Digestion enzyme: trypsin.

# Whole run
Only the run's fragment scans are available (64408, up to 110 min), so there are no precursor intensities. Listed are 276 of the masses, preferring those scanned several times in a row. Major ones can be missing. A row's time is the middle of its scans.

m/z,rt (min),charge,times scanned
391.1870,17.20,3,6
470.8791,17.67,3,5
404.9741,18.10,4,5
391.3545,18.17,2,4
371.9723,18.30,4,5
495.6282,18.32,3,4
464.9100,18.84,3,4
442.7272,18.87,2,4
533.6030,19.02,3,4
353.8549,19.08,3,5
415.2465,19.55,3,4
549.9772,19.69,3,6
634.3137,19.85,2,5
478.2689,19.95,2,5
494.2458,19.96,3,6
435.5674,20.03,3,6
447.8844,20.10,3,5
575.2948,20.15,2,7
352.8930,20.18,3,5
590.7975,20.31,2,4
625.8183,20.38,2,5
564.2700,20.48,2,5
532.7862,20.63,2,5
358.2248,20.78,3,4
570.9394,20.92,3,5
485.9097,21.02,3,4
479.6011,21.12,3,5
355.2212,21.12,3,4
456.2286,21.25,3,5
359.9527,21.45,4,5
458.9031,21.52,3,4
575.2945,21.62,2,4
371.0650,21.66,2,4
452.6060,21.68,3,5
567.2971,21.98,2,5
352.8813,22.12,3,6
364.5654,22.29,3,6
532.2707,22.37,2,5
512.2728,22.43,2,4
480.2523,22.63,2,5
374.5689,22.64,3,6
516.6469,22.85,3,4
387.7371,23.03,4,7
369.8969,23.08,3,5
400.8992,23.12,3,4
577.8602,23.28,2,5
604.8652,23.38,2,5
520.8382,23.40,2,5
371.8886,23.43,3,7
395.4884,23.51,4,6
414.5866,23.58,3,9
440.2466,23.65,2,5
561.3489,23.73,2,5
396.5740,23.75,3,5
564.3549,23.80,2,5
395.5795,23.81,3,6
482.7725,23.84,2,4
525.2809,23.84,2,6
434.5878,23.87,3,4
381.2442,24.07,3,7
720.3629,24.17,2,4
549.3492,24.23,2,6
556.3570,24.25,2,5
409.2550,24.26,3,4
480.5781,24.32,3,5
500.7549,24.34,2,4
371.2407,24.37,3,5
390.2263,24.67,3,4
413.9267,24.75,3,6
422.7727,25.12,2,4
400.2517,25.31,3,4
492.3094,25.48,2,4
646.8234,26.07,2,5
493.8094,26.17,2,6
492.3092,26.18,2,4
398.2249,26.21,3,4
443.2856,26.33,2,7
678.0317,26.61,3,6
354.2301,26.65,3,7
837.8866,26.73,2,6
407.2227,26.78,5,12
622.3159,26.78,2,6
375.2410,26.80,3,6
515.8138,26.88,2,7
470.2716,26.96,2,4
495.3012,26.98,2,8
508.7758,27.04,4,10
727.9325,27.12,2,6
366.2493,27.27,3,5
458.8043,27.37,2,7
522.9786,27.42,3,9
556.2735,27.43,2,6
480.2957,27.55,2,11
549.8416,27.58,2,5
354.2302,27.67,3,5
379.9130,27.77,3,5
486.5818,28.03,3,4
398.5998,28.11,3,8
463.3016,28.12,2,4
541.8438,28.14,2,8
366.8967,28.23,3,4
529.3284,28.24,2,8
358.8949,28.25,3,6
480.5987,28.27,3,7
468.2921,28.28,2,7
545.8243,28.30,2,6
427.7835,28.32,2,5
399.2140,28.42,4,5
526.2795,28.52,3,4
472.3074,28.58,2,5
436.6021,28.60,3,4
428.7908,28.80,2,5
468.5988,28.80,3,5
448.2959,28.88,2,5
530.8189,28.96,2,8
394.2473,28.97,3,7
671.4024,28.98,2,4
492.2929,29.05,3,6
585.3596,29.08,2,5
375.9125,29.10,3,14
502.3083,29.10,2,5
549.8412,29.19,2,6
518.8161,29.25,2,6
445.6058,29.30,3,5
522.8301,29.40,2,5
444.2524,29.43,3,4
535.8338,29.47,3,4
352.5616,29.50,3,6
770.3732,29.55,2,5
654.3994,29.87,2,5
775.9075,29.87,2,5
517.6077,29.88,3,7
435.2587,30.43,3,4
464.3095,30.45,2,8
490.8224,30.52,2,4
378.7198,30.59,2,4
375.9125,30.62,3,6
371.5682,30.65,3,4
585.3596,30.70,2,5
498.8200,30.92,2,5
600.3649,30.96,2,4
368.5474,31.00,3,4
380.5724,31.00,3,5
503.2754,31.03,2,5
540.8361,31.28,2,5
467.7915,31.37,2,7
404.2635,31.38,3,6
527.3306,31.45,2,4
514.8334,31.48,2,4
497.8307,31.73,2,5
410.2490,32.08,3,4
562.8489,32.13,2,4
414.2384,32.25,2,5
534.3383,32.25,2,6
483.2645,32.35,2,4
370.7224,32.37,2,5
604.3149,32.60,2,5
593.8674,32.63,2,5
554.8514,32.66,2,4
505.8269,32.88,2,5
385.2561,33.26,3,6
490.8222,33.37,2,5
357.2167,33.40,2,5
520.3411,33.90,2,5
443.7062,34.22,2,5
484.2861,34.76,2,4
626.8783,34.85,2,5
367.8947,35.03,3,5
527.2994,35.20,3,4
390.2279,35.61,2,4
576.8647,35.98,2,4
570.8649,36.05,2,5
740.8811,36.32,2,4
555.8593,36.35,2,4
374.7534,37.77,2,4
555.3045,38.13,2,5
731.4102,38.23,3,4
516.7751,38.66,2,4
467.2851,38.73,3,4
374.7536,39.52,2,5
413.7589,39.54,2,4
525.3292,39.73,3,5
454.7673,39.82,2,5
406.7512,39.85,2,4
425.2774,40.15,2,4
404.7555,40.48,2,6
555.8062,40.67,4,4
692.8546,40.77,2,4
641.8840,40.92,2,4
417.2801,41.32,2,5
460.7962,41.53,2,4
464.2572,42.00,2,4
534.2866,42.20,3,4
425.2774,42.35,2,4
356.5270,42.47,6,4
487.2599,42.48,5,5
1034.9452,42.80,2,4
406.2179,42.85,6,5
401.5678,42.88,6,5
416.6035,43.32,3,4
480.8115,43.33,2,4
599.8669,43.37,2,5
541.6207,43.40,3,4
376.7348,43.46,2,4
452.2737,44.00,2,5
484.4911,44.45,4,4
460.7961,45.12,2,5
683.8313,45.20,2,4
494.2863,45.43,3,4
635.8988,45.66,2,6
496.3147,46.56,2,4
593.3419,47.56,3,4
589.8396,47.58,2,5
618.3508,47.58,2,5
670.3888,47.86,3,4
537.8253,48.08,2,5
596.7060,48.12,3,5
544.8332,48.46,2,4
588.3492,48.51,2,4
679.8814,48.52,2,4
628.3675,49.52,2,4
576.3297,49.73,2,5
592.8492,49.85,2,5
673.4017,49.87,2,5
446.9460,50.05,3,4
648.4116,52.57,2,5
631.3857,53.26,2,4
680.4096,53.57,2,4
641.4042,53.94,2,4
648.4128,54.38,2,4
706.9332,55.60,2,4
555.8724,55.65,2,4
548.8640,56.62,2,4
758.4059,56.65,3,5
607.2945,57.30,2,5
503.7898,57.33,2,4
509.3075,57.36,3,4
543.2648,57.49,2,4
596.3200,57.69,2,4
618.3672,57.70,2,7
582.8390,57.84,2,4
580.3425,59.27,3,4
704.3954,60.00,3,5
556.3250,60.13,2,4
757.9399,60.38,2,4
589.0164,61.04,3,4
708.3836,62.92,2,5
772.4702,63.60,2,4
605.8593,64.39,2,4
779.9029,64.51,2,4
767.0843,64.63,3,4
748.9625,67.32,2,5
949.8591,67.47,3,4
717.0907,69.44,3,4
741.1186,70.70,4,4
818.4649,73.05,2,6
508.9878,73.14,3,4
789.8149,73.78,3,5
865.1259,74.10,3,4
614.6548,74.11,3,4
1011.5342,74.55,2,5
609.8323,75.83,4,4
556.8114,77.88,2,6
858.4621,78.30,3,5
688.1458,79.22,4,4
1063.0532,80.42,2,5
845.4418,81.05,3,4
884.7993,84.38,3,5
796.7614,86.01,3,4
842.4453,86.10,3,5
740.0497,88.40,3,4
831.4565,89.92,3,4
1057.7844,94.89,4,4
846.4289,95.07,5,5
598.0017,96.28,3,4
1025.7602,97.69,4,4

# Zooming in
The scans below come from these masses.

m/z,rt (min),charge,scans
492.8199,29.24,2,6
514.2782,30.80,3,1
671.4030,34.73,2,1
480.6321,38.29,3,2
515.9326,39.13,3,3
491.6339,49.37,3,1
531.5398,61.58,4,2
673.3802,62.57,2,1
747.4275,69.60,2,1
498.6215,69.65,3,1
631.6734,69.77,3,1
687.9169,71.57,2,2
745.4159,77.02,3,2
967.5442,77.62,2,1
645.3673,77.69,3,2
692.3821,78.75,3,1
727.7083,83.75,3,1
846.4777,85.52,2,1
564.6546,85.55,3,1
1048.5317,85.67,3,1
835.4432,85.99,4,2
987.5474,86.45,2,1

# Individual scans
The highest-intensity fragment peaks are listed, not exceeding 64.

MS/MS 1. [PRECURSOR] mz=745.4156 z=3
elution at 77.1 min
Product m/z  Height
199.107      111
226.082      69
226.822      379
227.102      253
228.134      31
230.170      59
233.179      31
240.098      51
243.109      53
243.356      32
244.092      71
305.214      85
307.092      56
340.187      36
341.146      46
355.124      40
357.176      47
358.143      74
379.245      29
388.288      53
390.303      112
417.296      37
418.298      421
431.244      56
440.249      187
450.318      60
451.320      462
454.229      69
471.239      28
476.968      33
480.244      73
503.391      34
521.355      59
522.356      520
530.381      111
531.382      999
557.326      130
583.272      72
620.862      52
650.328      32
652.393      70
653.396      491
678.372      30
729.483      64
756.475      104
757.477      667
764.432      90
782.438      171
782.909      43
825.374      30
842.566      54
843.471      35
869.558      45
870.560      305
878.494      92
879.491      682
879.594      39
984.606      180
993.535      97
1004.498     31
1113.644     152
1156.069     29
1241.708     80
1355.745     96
Match: (tmtpro)-ILPELNEQNPEMAK(tmtpro) [99%]
What each peak is: 199.107 is PE-CO internal, 226.082 is NE-H2O internal, 227.102 is PE internal, 228.134 is LN internal, 243.109 is QN internal, 244.092 is NE internal, 305.214 is intact tag, 340.187 is LPE internal, 341.146 is NPE internal, 357.176 is ELN internal, 358.143 is PEM internal, 390.303 is a1, 418.298 is b1, 431.244 is y5-H2O^2, 440.249 is y5^2, 451.320 is y1, 454.229 is PELN internal, 503.391 is a2, 522.356 is y2, 531.382 is b2, 583.272 is PELNE internal, 653.396 is y3, 729.483 is a4, 757.477 is b4, 764.432 is y4-H2O, 782.438 is y4, 842.566 is a5, 870.560 is b5, 879.491 is y5, 984.606 is b6, 993.535 is y6, 1113.644 is b7, 1241.708 is b8, 1355.745 is b9

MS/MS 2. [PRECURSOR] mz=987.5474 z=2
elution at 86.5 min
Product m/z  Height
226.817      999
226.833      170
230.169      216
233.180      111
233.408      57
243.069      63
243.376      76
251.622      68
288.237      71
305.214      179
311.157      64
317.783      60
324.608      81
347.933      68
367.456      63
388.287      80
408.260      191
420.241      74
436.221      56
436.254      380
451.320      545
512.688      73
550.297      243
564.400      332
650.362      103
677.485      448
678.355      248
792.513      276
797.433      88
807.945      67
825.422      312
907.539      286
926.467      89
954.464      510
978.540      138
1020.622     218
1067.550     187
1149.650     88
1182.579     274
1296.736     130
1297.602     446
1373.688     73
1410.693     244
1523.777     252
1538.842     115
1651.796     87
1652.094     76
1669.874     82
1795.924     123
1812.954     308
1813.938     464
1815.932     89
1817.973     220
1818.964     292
Match: (tmtpro)-MNQFEIDDLLK(tmtpro) [99%]
What each peak is: 305.214 is intact tag, 408.260 is a1, 436.254 is b1, 451.320 is y1, 550.297 is b2, 564.400 is y2, 650.362 is a3, 677.485 is y3, 678.355 is b3, 792.513 is y4, 797.433 is a4, 825.422 is b4, 907.539 is y5, 926.467 is a5, 954.464 is b5, 978.540 is precursor-H2O^2, 1020.622 is y6, 1067.550 is b6, 1182.579 is b7, 1296.736 is y8, 1297.602 is b8, 1410.693 is b9, 1523.777 is b10, 1538.842 is y10

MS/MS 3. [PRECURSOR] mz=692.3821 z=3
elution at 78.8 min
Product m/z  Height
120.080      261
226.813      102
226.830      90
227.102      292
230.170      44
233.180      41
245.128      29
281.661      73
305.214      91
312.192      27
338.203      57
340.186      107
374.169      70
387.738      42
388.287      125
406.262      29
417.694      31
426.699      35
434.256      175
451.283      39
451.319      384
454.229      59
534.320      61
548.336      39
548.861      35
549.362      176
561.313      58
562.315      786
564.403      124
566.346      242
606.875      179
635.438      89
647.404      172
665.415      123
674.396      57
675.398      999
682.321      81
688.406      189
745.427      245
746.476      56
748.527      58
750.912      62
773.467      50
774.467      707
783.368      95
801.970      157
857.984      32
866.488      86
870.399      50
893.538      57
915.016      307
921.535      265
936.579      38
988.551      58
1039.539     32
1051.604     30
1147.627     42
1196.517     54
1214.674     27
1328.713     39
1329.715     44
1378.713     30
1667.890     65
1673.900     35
Match: (tmtpro)-DMMTSQESIIALK(tmtpro) [90%]
What each peak is: 305.214 is intact tag, 451.319 is y1, 564.403 is y2, 635.438 is y3, 682.321 is b3, 688.406 is y10-H2O^2, 748.527 is y4, 783.368 is b4, 870.399 is b5, 1196.517 is b8-H2O

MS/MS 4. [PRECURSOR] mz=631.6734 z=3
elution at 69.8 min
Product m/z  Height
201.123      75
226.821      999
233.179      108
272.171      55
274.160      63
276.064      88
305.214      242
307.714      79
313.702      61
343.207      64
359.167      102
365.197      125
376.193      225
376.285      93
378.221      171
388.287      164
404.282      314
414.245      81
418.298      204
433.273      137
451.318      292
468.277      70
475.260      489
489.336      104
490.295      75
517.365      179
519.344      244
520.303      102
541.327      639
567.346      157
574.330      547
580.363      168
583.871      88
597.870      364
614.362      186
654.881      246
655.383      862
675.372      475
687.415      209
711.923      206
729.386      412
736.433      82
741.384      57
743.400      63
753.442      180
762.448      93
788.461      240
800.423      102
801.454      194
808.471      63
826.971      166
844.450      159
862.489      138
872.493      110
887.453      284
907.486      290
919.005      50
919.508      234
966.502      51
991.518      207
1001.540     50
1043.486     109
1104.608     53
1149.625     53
Match: (tmtpro)-LTLC(cam)DVSAPAVEASR [90%]
What each peak is: 305.214 is intact tag, 365.197 is y7^2, 418.298 is b1, 519.344 is b2, 729.386 is y7, 800.423 is y8, 887.453 is y9, 907.486 is b5
Probably co-isolated: (tmtpro)-GQGQILFTETVAAPR, 3+, precursor 631.36. Ions: 272.171 is y2, 343.207 is y3, 414.245 is y4, 490.295 is b2, 614.362 is y6, 675.372 is b4, 743.400 is y7, 788.461 is b5, 844.450 is y8, 991.518 is y9, 1104.608 is y10

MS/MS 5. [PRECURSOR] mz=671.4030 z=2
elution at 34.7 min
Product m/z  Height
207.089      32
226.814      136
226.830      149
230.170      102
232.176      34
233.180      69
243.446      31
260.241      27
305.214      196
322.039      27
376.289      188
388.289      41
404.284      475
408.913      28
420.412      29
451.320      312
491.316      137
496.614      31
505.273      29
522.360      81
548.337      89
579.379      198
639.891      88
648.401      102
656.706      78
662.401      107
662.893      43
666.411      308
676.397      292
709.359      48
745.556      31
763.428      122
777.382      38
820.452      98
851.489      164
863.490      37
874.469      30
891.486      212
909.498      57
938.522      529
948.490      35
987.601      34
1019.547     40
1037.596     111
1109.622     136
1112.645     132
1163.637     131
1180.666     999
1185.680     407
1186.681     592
Match: (tmtpro)-VSGQSGAK(tmtpro) [99%]
What each peak is: 305.214 is intact tag, 376.289 is a1, 404.284 is b1, 451.320 is y1, 491.316 is b2, 522.360 is y2, 548.337 is b3, 579.379 is y3, 648.401 is y4-H2O, 662.401 is precursor-H2O^2, 662.893 is precursor-NH3^2, 666.411 is y4, 676.397 is b4, 763.428 is b5, 820.452 is b6, 851.489 is y6, 863.490 is a7, 891.486 is b7, 938.522 is y7

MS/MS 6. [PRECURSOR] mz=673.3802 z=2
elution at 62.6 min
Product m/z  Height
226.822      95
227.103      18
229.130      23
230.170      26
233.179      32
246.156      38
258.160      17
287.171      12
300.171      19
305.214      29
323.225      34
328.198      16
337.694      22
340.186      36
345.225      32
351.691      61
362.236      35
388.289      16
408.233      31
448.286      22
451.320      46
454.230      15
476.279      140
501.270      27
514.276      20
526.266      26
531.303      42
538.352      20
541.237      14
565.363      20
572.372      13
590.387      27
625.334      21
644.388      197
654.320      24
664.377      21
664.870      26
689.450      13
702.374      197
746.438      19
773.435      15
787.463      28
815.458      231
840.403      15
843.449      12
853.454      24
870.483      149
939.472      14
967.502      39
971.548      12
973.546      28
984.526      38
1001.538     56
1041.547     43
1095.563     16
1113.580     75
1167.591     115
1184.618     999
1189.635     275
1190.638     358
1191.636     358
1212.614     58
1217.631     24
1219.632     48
Match: (tmtpro)-GNPELWVAR [99%]
What each peak is: 229.130 is y2-NH3, 246.156 is y2, 305.214 is intact tag, 328.198 is y3-NH3, 340.186 is PEL internal, 345.225 is y3, 362.236 is b1, 448.286 is a2, 454.230 is NPEL internal, 476.279 is b2, 514.276 is y4-NH3, 526.266 is PELW internal, 531.303 is y4, 625.334 is PELWV internal, 644.388 is y5, 664.377 is precursor-H2O^2, 664.870 is precursor-NH3^2, 702.374 is b4, 773.435 is y6, 787.463 is a5, 815.458 is b5, 853.454 is y7-NH3, 870.483 is y7, 967.502 is y8-NH3, 973.546 is a6, 984.526 is y8, 1001.538 is b6

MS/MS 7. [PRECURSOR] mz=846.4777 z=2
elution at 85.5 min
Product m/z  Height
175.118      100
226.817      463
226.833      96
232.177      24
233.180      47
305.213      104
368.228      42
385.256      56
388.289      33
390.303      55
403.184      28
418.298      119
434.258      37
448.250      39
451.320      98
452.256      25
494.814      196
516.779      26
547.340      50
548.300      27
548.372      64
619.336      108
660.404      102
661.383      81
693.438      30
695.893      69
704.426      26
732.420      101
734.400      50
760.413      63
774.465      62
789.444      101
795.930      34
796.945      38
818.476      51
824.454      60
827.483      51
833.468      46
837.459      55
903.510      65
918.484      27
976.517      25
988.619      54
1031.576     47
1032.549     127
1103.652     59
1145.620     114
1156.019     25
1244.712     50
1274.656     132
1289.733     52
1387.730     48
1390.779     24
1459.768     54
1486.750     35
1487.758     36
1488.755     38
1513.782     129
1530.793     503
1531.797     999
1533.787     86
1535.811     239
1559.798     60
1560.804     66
Match: (tmtpro)-IENLEELVTATR [99%]
What each peak is: 175.118 is y1, 305.213 is intact tag, 390.303 is a1, 418.298 is b1, 448.250 is y4, 547.340 is b2, 660.404 is y6, 661.383 is b3, 774.465 is b4, 789.444 is y7, 903.510 is b5, 918.484 is y8, 1031.576 is y9, 1032.549 is b6, 1244.712 is b8, 1274.656 is y11

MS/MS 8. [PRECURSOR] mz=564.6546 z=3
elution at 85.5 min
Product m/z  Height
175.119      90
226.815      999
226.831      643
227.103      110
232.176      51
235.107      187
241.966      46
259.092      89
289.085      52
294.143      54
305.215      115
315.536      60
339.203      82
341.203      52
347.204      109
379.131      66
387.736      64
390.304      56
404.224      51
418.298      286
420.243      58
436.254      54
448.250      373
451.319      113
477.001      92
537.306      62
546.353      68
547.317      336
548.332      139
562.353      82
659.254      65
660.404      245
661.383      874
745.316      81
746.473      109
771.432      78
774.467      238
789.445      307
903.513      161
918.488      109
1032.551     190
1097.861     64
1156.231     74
Same neutral mass as scan 7, at another charge and at about the same time. Shared peaks include scan 7's b4, b5, b6, y1, y4, y6, y7 and y8.
Match: (tmtpro)-IENLEELVTATR [99%]
What each peak is: 175.119 is y1, 259.092 is EE internal, 305.215 is intact tag, 347.204 is y3, 390.304 is a1, 418.298 is b1, 448.250 is y4, 547.317 is y5, 660.404 is y6, 661.383 is b3, 746.473 is a4, 771.432 is y7-H2O, 774.467 is b4, 789.445 is y7, 903.513 is b5, 918.488 is y8, 1032.551 is b6

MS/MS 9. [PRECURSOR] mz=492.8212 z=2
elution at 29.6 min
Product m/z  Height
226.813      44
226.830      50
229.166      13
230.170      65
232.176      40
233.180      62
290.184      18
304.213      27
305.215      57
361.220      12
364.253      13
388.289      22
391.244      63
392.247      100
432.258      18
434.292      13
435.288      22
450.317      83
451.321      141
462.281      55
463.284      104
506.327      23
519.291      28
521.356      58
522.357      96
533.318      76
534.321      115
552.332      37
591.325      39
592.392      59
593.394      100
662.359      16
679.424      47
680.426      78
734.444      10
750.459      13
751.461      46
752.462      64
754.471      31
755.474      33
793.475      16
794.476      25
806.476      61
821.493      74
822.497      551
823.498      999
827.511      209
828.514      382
Match: no confident match

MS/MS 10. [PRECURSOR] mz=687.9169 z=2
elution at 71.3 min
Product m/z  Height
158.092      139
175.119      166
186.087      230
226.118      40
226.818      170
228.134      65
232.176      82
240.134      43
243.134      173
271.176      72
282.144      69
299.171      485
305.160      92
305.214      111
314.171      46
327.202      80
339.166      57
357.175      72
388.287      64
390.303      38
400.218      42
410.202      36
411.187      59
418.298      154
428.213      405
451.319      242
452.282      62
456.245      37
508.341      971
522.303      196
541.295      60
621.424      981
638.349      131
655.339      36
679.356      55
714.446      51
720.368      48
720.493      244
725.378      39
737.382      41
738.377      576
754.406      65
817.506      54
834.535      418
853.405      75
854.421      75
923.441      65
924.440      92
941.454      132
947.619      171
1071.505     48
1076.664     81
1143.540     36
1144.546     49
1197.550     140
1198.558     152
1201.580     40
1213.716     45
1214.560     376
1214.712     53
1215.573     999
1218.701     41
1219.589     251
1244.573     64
Match: NALEINVLGK(tmtpro) [99%]
What each peak is: 158.092 is a2, 186.087 is b2, 228.134 is IN internal, 243.134 is LE internal, 271.176 is a3, 282.144 is b3-NH3, 299.171 is b3, 305.214 is intact tag, 314.171 is ALE internal, 327.202 is INV internal, 339.166 is EIN-H2O internal, 357.175 is EIN internal, 400.218 is a4, 410.202 is b4-H2O, 411.187 is b4-NH3, 428.213 is b4, 451.319 is y1, 456.245 is EINV internal, 508.341 is y2, 541.295 is b5, 621.424 is y3, 655.339 is b6, 720.493 is y4, 737.382 is b7-NH3, 754.406 is b7, 817.506 is y5-NH3, 834.535 is y5, 947.619 is y6, 1076.664 is y7

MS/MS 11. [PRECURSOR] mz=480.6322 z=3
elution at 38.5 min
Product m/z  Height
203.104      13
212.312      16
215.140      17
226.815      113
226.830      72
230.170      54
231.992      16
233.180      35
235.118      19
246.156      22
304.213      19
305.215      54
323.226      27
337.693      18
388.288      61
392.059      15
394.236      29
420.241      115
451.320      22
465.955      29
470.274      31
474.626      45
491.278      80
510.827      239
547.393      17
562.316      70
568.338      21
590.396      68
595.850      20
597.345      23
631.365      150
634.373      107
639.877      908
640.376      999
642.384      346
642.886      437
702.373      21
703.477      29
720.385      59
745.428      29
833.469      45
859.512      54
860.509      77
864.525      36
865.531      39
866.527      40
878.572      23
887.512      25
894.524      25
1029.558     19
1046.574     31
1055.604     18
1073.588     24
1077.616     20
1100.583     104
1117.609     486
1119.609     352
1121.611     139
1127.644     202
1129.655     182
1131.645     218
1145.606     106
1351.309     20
Match: (tmtpro)-DAAGTLK(tmtpro)R [90%]
What each peak is: 304.213 is y2^2, 305.215 is intact tag, 420.241 is b1, 474.626 is precursor-H2O^3, 491.278 is b2, 510.827 is y7^2, 562.316 is b3, 590.396 is y2-NH3, 702.373 is b5-H2O, 703.477 is y3-NH3, 720.385 is b5, 833.469 is b6, 878.572 is y5

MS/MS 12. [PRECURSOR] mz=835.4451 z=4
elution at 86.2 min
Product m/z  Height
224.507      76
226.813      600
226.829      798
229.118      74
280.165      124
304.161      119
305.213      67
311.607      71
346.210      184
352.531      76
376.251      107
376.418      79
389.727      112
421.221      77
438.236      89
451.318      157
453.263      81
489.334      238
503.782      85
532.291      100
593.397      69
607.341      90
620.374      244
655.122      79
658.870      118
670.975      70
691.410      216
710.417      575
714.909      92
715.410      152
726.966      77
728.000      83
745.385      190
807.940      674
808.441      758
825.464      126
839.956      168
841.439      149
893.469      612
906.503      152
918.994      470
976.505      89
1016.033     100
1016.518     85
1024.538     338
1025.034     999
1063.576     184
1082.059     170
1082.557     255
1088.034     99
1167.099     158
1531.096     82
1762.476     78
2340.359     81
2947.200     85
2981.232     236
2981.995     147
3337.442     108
Match: (tmtpro)-AIMASDLGLNPN(deam)SAGSDIRVPLPPLTEER [95%]
What each peak is: 229.118 is DL internal, 304.161 is y2, 305.213 is intact tag, 376.251 is b1, 421.221 is y7^2, 489.334 is b2, 620.374 is b3, 691.410 is b4, 710.417 is y12^2, 839.956 is y15^2, 841.439 is y7, 893.469 is b6, 918.994 is y17^2, 976.505 is y18^2, 1016.033 is y19-H2O^2, 1016.518 is y19-NH3^2, 1025.034 is y19^2, 1063.576 is b8, 1082.059 is y20^2, 1082.557 is y20^2 M+1, 1167.099 is y22^2

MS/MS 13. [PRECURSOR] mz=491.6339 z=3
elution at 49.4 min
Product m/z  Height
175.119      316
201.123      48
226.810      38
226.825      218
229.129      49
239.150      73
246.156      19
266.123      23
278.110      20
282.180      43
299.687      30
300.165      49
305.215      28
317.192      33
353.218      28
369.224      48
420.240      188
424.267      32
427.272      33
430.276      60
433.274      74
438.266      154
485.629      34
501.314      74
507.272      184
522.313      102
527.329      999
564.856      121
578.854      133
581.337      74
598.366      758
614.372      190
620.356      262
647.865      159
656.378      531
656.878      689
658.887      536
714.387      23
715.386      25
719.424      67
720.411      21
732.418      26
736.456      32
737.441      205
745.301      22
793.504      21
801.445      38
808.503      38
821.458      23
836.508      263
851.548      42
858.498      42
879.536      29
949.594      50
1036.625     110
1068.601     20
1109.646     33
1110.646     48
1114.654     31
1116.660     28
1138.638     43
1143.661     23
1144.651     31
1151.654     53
Match: (tmtpro)-DSIVRPALAAR [99%]
What each peak is: 175.119 is y1, 201.123 is SI internal, 229.129 is y2-NH3, 246.156 is y2, 282.180 is PAL internal, 299.687 is y6^2, 300.165 is y3-NH3, 305.215 is intact tag, 317.192 is y3, 353.218 is PALA internal, 369.224 is y7-NH3^2, 420.240 is b1, 424.267 is VRPA internal, 427.272 is y8^2, 430.276 is y4, 438.266 is b5^2, 485.629 is precursor-H2O^3, 501.314 is y5, 507.272 is b2, 522.313 is b7^2, 527.329 is y10^2, 578.854 is b8^2, 581.337 is y6-NH3, 598.366 is y6, 614.372 is b9^2, 620.356 is b3, 719.424 is b4, 737.441 is y7-NH3, 836.508 is y8-NH3, 858.498 is b5-NH3, 949.594 is y9-NH3, 1036.625 is y10-NH3

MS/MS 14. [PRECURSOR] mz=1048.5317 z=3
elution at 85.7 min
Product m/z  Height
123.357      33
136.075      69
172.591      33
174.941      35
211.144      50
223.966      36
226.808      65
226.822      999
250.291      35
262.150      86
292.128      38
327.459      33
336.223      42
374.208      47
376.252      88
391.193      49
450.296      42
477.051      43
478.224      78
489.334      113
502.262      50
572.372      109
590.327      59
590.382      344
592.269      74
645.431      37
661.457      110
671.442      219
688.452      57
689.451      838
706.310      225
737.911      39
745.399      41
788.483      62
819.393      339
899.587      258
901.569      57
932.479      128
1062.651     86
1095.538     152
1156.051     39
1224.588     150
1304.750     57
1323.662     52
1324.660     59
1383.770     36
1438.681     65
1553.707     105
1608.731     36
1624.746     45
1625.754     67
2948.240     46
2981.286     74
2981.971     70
Match: (tmtpro)-AITVPIYQNNTADDVEYILNNSESR [99%]
What each peak is: 136.075 is immonium Y, 211.144 is PI internal, 262.150 is y2, 292.128 is YQ internal, 374.208 is PIY internal, 376.252 is b1, 391.193 is y3, 478.224 is y4, 489.334 is b2, 502.262 is PIYQ internal, 572.372 is b3-H2O, 590.382 is b3, 592.269 is y5, 661.457 is a4, 671.442 is b4-H2O, 689.451 is b4, 706.310 is y6, 819.393 is y7, 899.587 is b6, 932.479 is y8, 1062.651 is b7, 1095.538 is y9, 1224.588 is y10, 1304.750 is b9, 1323.662 is y11, 1324.660 is y11 M+1, 1438.681 is y12, 1553.707 is y13, 1624.746 is y14, 1625.754 is y14 M+1

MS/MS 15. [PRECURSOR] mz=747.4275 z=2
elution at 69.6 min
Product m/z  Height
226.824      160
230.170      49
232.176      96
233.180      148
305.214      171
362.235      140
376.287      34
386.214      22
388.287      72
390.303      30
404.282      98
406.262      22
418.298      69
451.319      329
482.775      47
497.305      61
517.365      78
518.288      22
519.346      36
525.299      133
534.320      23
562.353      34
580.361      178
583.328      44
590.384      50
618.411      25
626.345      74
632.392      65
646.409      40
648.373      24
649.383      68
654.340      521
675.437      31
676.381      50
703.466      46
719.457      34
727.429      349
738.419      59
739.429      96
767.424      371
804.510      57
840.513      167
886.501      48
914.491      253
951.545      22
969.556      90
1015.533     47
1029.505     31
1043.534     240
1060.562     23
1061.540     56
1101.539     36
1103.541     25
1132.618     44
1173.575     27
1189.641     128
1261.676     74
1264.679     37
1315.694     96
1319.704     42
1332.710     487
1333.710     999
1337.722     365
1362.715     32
Match: (tmtpro)-GYEIFEK(tmtpro) [99%]
What each peak is: 305.214 is intact tag, 362.235 is b1, 451.319 is y1, 497.305 is a2, 525.299 is b2, 562.353 is y2-H2O, 580.361 is y2, 626.345 is a3, 654.340 is b3, 727.429 is y3, 738.419 is precursor-H2O^2, 739.429 is a4, 767.424 is b4, 840.513 is y4, 886.501 is a5, 914.491 is b5, 951.545 is y5-H2O, 969.556 is y5, 1015.533 is a6, 1043.534 is b6, 1132.618 is y6

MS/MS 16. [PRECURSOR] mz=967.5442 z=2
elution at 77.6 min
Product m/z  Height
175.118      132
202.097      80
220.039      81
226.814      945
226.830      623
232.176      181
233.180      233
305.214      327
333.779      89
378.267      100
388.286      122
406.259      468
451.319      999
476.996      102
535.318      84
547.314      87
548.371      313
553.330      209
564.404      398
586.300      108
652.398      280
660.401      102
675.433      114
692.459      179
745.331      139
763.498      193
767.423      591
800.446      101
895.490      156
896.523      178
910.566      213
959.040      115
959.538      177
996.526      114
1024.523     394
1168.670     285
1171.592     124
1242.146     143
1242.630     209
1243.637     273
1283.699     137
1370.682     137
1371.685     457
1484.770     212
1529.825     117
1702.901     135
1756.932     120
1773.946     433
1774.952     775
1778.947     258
Match: (tmtpro)-TFVDQEFAQIK(tmtpro) [99%]
What each peak is: 305.214 is intact tag, 378.267 is a1, 406.259 is b1, 451.319 is y1, 535.318 is b2-H2O, 553.330 is b2, 564.404 is y2, 652.398 is b3, 675.433 is y3-NH3, 692.459 is y3, 763.498 is y4, 767.423 is b4, 895.490 is b5, 910.566 is y5, 959.040 is precursor-NH3^2, 959.538 is precursor-NH3^2 M+1, 996.526 is a6, 1024.523 is b6, 1171.592 is b7, 1242.630 is b8, 1243.637 is b8 M+1, 1370.682 is b9

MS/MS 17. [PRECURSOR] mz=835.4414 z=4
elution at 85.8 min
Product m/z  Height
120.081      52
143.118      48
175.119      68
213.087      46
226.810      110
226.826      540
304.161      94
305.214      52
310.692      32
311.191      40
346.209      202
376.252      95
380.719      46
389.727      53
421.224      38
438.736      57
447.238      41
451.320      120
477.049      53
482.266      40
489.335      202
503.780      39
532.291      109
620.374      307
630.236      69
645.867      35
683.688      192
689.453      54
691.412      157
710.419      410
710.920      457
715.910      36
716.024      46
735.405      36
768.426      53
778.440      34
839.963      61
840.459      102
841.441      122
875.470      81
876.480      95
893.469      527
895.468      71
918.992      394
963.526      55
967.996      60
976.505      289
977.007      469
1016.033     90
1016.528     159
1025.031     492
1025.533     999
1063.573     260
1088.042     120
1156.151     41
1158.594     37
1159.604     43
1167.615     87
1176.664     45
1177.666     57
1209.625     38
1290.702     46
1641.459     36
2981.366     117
The same precursor as scan 12 and at about the same time. Recurring here: scan 12's y2, y7, y7^2, y12^2, y15^2, y17^2, y18^2 and y19^2.
Match: (tmtpro)-AIMASDLGLNPN(deam)SAGSDIRVPLPPLTEER [90%]
What each peak is: 175.119 is y1, 213.087 is PN(deam) internal, 304.161 is y2, 305.214 is intact tag, 376.252 is b1, 421.224 is y7^2, 489.335 is b2, 620.374 is b3, 683.688 is y19^3, 691.412 is b4, 710.419 is y12^2, 710.920 is y12^2 M+1, 778.440 is b5, 839.963 is y15^2, 840.459 is y15^2 M+1, 841.441 is y7, 875.470 is y16^2, 893.469 is b6, 918.992 is y17^2, 967.996 is y18-NH3^2, 976.505 is y18^2, 977.007 is y18^2 M+1, 1016.033 is y19-H2O^2, 1016.528 is y19-NH3^2, 1025.031 is y19^2, 1025.533 is y19^2 M+1, 1063.573 is b8, 1158.594 is y22-NH3^2, 1176.664 is b9, 1177.666 is b9 M+1, 1290.702 is b10

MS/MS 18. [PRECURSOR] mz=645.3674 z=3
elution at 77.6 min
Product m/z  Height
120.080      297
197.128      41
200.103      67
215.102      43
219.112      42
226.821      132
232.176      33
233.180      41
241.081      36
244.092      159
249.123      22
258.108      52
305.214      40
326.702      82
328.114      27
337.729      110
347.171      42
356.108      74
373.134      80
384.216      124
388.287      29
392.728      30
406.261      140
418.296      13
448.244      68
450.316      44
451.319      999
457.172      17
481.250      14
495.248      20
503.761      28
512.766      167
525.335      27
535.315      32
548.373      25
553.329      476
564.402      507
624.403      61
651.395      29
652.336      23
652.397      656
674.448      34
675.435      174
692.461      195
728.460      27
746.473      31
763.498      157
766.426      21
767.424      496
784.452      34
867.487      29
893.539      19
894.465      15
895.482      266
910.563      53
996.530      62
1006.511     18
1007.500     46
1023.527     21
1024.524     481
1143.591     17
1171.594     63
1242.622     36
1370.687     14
Same neutral mass as scan 16, at another charge and at about the same time. Shared peaks include scan 16's b7, b8, b9, y1, y2, y3, y4 and y5.
Match: (tmtpro)-TFVDQEFAQIK(tmtpro) [99%]
What each peak is: 120.080 is immonium F, 200.103 is AQ internal, 215.102 is VD internal, 219.112 is FA internal, 244.092 is DQ internal, 258.108 is QE internal, 305.214 is intact tag, 347.171 is FAQ internal, 373.134 is DQE internal, 406.261 is b1, 451.319 is y1, 525.335 is a2, 535.315 is b2-H2O, 553.329 is b2, 564.402 is y2, 624.403 is a3, 652.397 is b3, 674.448 is y3-H2O, 675.435 is y3-NH3, 692.461 is y3, 746.473 is y4-NH3, 763.498 is y4, 767.424 is b4, 867.487 is a5, 893.539 is y5-NH3, 895.482 is b5, 910.563 is y5, 996.530 is a6, 1006.511 is b6-H2O, 1007.500 is b6-NH3, 1024.524 is b6, 1143.591 is a7, 1171.594 is b7, 1242.622 is b8, 1370.687 is b9

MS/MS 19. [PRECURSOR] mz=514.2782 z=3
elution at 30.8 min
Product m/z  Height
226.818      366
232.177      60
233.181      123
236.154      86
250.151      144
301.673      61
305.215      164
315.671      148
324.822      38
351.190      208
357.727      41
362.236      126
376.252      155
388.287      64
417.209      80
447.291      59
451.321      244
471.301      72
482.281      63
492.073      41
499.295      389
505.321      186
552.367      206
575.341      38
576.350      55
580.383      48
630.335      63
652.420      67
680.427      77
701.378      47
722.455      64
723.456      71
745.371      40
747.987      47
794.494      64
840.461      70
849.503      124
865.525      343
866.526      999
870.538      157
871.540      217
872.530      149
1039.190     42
Match: (tmtpro)-GHMAC(cam)QTK(tmtpro) [99%]
What each peak is: 250.151 is b2^2, 305.215 is intact tag, 315.671 is b3^2, 351.190 is b4^2, 362.236 is b1, 451.321 is y1, 471.301 is a2, 499.295 is b2, 552.367 is y2, 630.335 is b3, 680.427 is y3, 701.378 is b4, 840.461 is y4

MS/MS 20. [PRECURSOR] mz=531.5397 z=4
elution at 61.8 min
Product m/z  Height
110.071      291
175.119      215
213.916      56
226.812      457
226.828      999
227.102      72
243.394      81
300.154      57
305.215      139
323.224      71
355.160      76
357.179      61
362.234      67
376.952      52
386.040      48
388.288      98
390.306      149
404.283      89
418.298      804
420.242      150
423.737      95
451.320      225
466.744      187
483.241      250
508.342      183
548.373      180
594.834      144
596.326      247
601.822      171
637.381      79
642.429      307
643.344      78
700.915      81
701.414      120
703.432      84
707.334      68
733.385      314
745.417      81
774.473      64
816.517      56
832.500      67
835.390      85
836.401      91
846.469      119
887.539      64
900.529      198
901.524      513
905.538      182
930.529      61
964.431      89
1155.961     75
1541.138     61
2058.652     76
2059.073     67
Match: (tmtpro)-ILQDM(ox)GAEVIHLGHNR [99%]
What each peak is: 110.071 is immonium H, 175.119 is y1, 300.154 is AEV internal, 305.215 is intact tag, 357.179 is LQD internal, 390.306 is a1, 418.298 is b1, 423.737 is y7^2, 483.241 is y4, 596.326 is y5, 601.822 is y11^2, 733.385 is y6, 774.473 is b4, 846.469 is y7

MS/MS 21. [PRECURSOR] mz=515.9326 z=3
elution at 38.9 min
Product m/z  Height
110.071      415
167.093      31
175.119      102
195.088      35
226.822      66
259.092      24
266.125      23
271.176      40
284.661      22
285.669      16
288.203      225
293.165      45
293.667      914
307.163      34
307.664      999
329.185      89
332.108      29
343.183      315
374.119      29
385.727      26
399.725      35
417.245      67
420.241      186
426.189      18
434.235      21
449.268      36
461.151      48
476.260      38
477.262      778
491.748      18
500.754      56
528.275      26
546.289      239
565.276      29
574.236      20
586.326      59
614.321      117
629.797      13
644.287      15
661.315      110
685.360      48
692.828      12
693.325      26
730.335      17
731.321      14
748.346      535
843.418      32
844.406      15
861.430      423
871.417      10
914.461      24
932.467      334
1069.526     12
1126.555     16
Match: (tmtpro)-DGHALSDEEIR [99%]
What each peak is: 110.071 is immonium H, 167.093 is GH-CO internal, 175.119 is y1, 195.088 is GH internal, 259.092 is EE internal, 266.125 is GHA internal, 271.176 is y2-NH3, 288.203 is y2, 307.664 is b3^2, 332.108 is SDE internal, 343.183 is b4^2, 374.119 is DEE internal, 399.725 is b5^2, 417.245 is y3, 420.241 is b1, 434.235 is b6-H2O^2, 449.268 is a2, 461.151 is SDEE internal, 477.262 is b2, 491.748 is b7-H2O^2, 500.754 is b7^2, 528.275 is y4-H2O, 546.289 is y4, 565.276 is b8^2, 586.326 is a3, 614.321 is b3, 629.797 is b9^2, 644.287 is y5-NH3, 661.315 is y5, 685.360 is b4, 730.335 is y6-H2O, 731.321 is y6-NH3, 748.346 is y6, 843.418 is y7-H2O, 844.406 is y7-NH3, 861.430 is y7, 914.461 is y8-H2O, 932.467 is y8, 1069.526 is y9, 1126.555 is y10

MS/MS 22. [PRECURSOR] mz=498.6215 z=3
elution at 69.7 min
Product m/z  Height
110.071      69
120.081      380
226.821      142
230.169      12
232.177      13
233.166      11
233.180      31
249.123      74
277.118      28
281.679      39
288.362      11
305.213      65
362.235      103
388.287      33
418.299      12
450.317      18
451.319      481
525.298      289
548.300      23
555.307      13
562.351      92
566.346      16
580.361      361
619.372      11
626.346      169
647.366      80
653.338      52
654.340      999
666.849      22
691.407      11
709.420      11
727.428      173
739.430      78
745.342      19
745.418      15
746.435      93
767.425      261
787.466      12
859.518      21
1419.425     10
Same neutral mass as scan 15, at another charge and at about the same time. Recurring here: that scan's b1, b2, b3, b4, y1, y2 and y3.
Match: (tmtpro)-GYEIFEK(tmtpro) [98%]
What each peak is: 120.081 is immonium F, 249.123 is FE-CO internal, 277.118 is FE internal, 281.679 is y2-H2O^2, 305.213 is intact tag, 362.235 is b1, 451.319 is y1, 525.298 is b2, 562.351 is y2-H2O, 580.361 is y2, 626.346 is a3, 654.340 is b3, 709.420 is y3-H2O, 727.428 is y3, 739.430 is a4, 767.425 is b4

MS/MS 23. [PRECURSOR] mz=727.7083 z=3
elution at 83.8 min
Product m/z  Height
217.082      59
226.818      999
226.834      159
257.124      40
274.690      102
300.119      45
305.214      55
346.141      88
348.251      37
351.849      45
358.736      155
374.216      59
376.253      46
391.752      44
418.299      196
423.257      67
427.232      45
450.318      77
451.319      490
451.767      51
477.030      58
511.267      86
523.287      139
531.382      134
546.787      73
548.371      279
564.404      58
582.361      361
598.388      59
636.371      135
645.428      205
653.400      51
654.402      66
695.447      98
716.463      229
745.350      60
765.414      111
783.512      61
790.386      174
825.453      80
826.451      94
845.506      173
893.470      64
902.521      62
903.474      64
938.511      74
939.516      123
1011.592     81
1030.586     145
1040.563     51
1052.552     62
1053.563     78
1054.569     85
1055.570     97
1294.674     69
Match: (tmtpro)-AM(ox)LEQQAWIGLMDQAR [90%]
What each peak is: 305.214 is intact tag, 348.251 is a1, 374.216 is y3, 376.253 is b1, 523.287 is b2, 636.371 is b3, 765.414 is b4, 790.386 is y7, 893.470 is b5, 903.474 is y8
Probably co-isolated: (tmtpro)-IINAEGQLTDELMK(tmtpro), 3+, precursor 728.41. Ions: 451.319 is y1, 531.382 is b2, 582.361 is y2, 645.428 is b3, 695.447 is y3, 716.463 is b4, 845.506 is b5, 902.521 is b6, 939.516 is y5, 1030.586 is b7, 1040.563 is y6

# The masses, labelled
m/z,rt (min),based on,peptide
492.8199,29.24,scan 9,unknown
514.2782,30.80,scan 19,(tmtpro)-GHMAC(cam)QTK(tmtpro)
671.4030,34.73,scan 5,(tmtpro)-VSGQSGAK(tmtpro)
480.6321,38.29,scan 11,(tmtpro)-DAAGTLK(tmtpro)R
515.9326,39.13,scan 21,(tmtpro)-DGHALSDEEIR
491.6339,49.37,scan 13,(tmtpro)-DSIVRPALAAR
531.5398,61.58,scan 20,(tmtpro)-ILQDM(ox)GAEVIHLGHNR
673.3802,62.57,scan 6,(tmtpro)-GNPELWVAR
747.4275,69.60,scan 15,(tmtpro)-GYEIFEK(tmtpro)
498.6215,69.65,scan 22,(tmtpro)-GYEIFEK(tmtpro)
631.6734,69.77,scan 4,(tmtpro)-LTLC(cam)DVSAPAVEASR
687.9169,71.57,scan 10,NALEINVLGK(tmtpro)
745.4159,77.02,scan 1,(tmtpro)-ILPELNEQNPEMAK(tmtpro)
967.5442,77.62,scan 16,(tmtpro)-TFVDQEFAQIK(tmtpro)
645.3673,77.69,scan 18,(tmtpro)-TFVDQEFAQIK(tmtpro)
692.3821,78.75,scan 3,(tmtpro)-DMMTSQESIIALK(tmtpro)
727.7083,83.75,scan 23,(tmtpro)-AM(ox)LEQQAWIGLMDQAR
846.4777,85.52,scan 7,(tmtpro)-IENLEELVTATR
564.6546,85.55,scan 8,(tmtpro)-IENLEELVTATR
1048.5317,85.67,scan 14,(tmtpro)-AITVPIYQNNTADDVEYILNNSESR
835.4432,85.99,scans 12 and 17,(tmtpro)-AIMASDLGLNPN(deam)SAGSDIRVPLPPLTEER
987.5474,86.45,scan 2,(tmtpro)-MNQFEIDDLLK(tmtpro)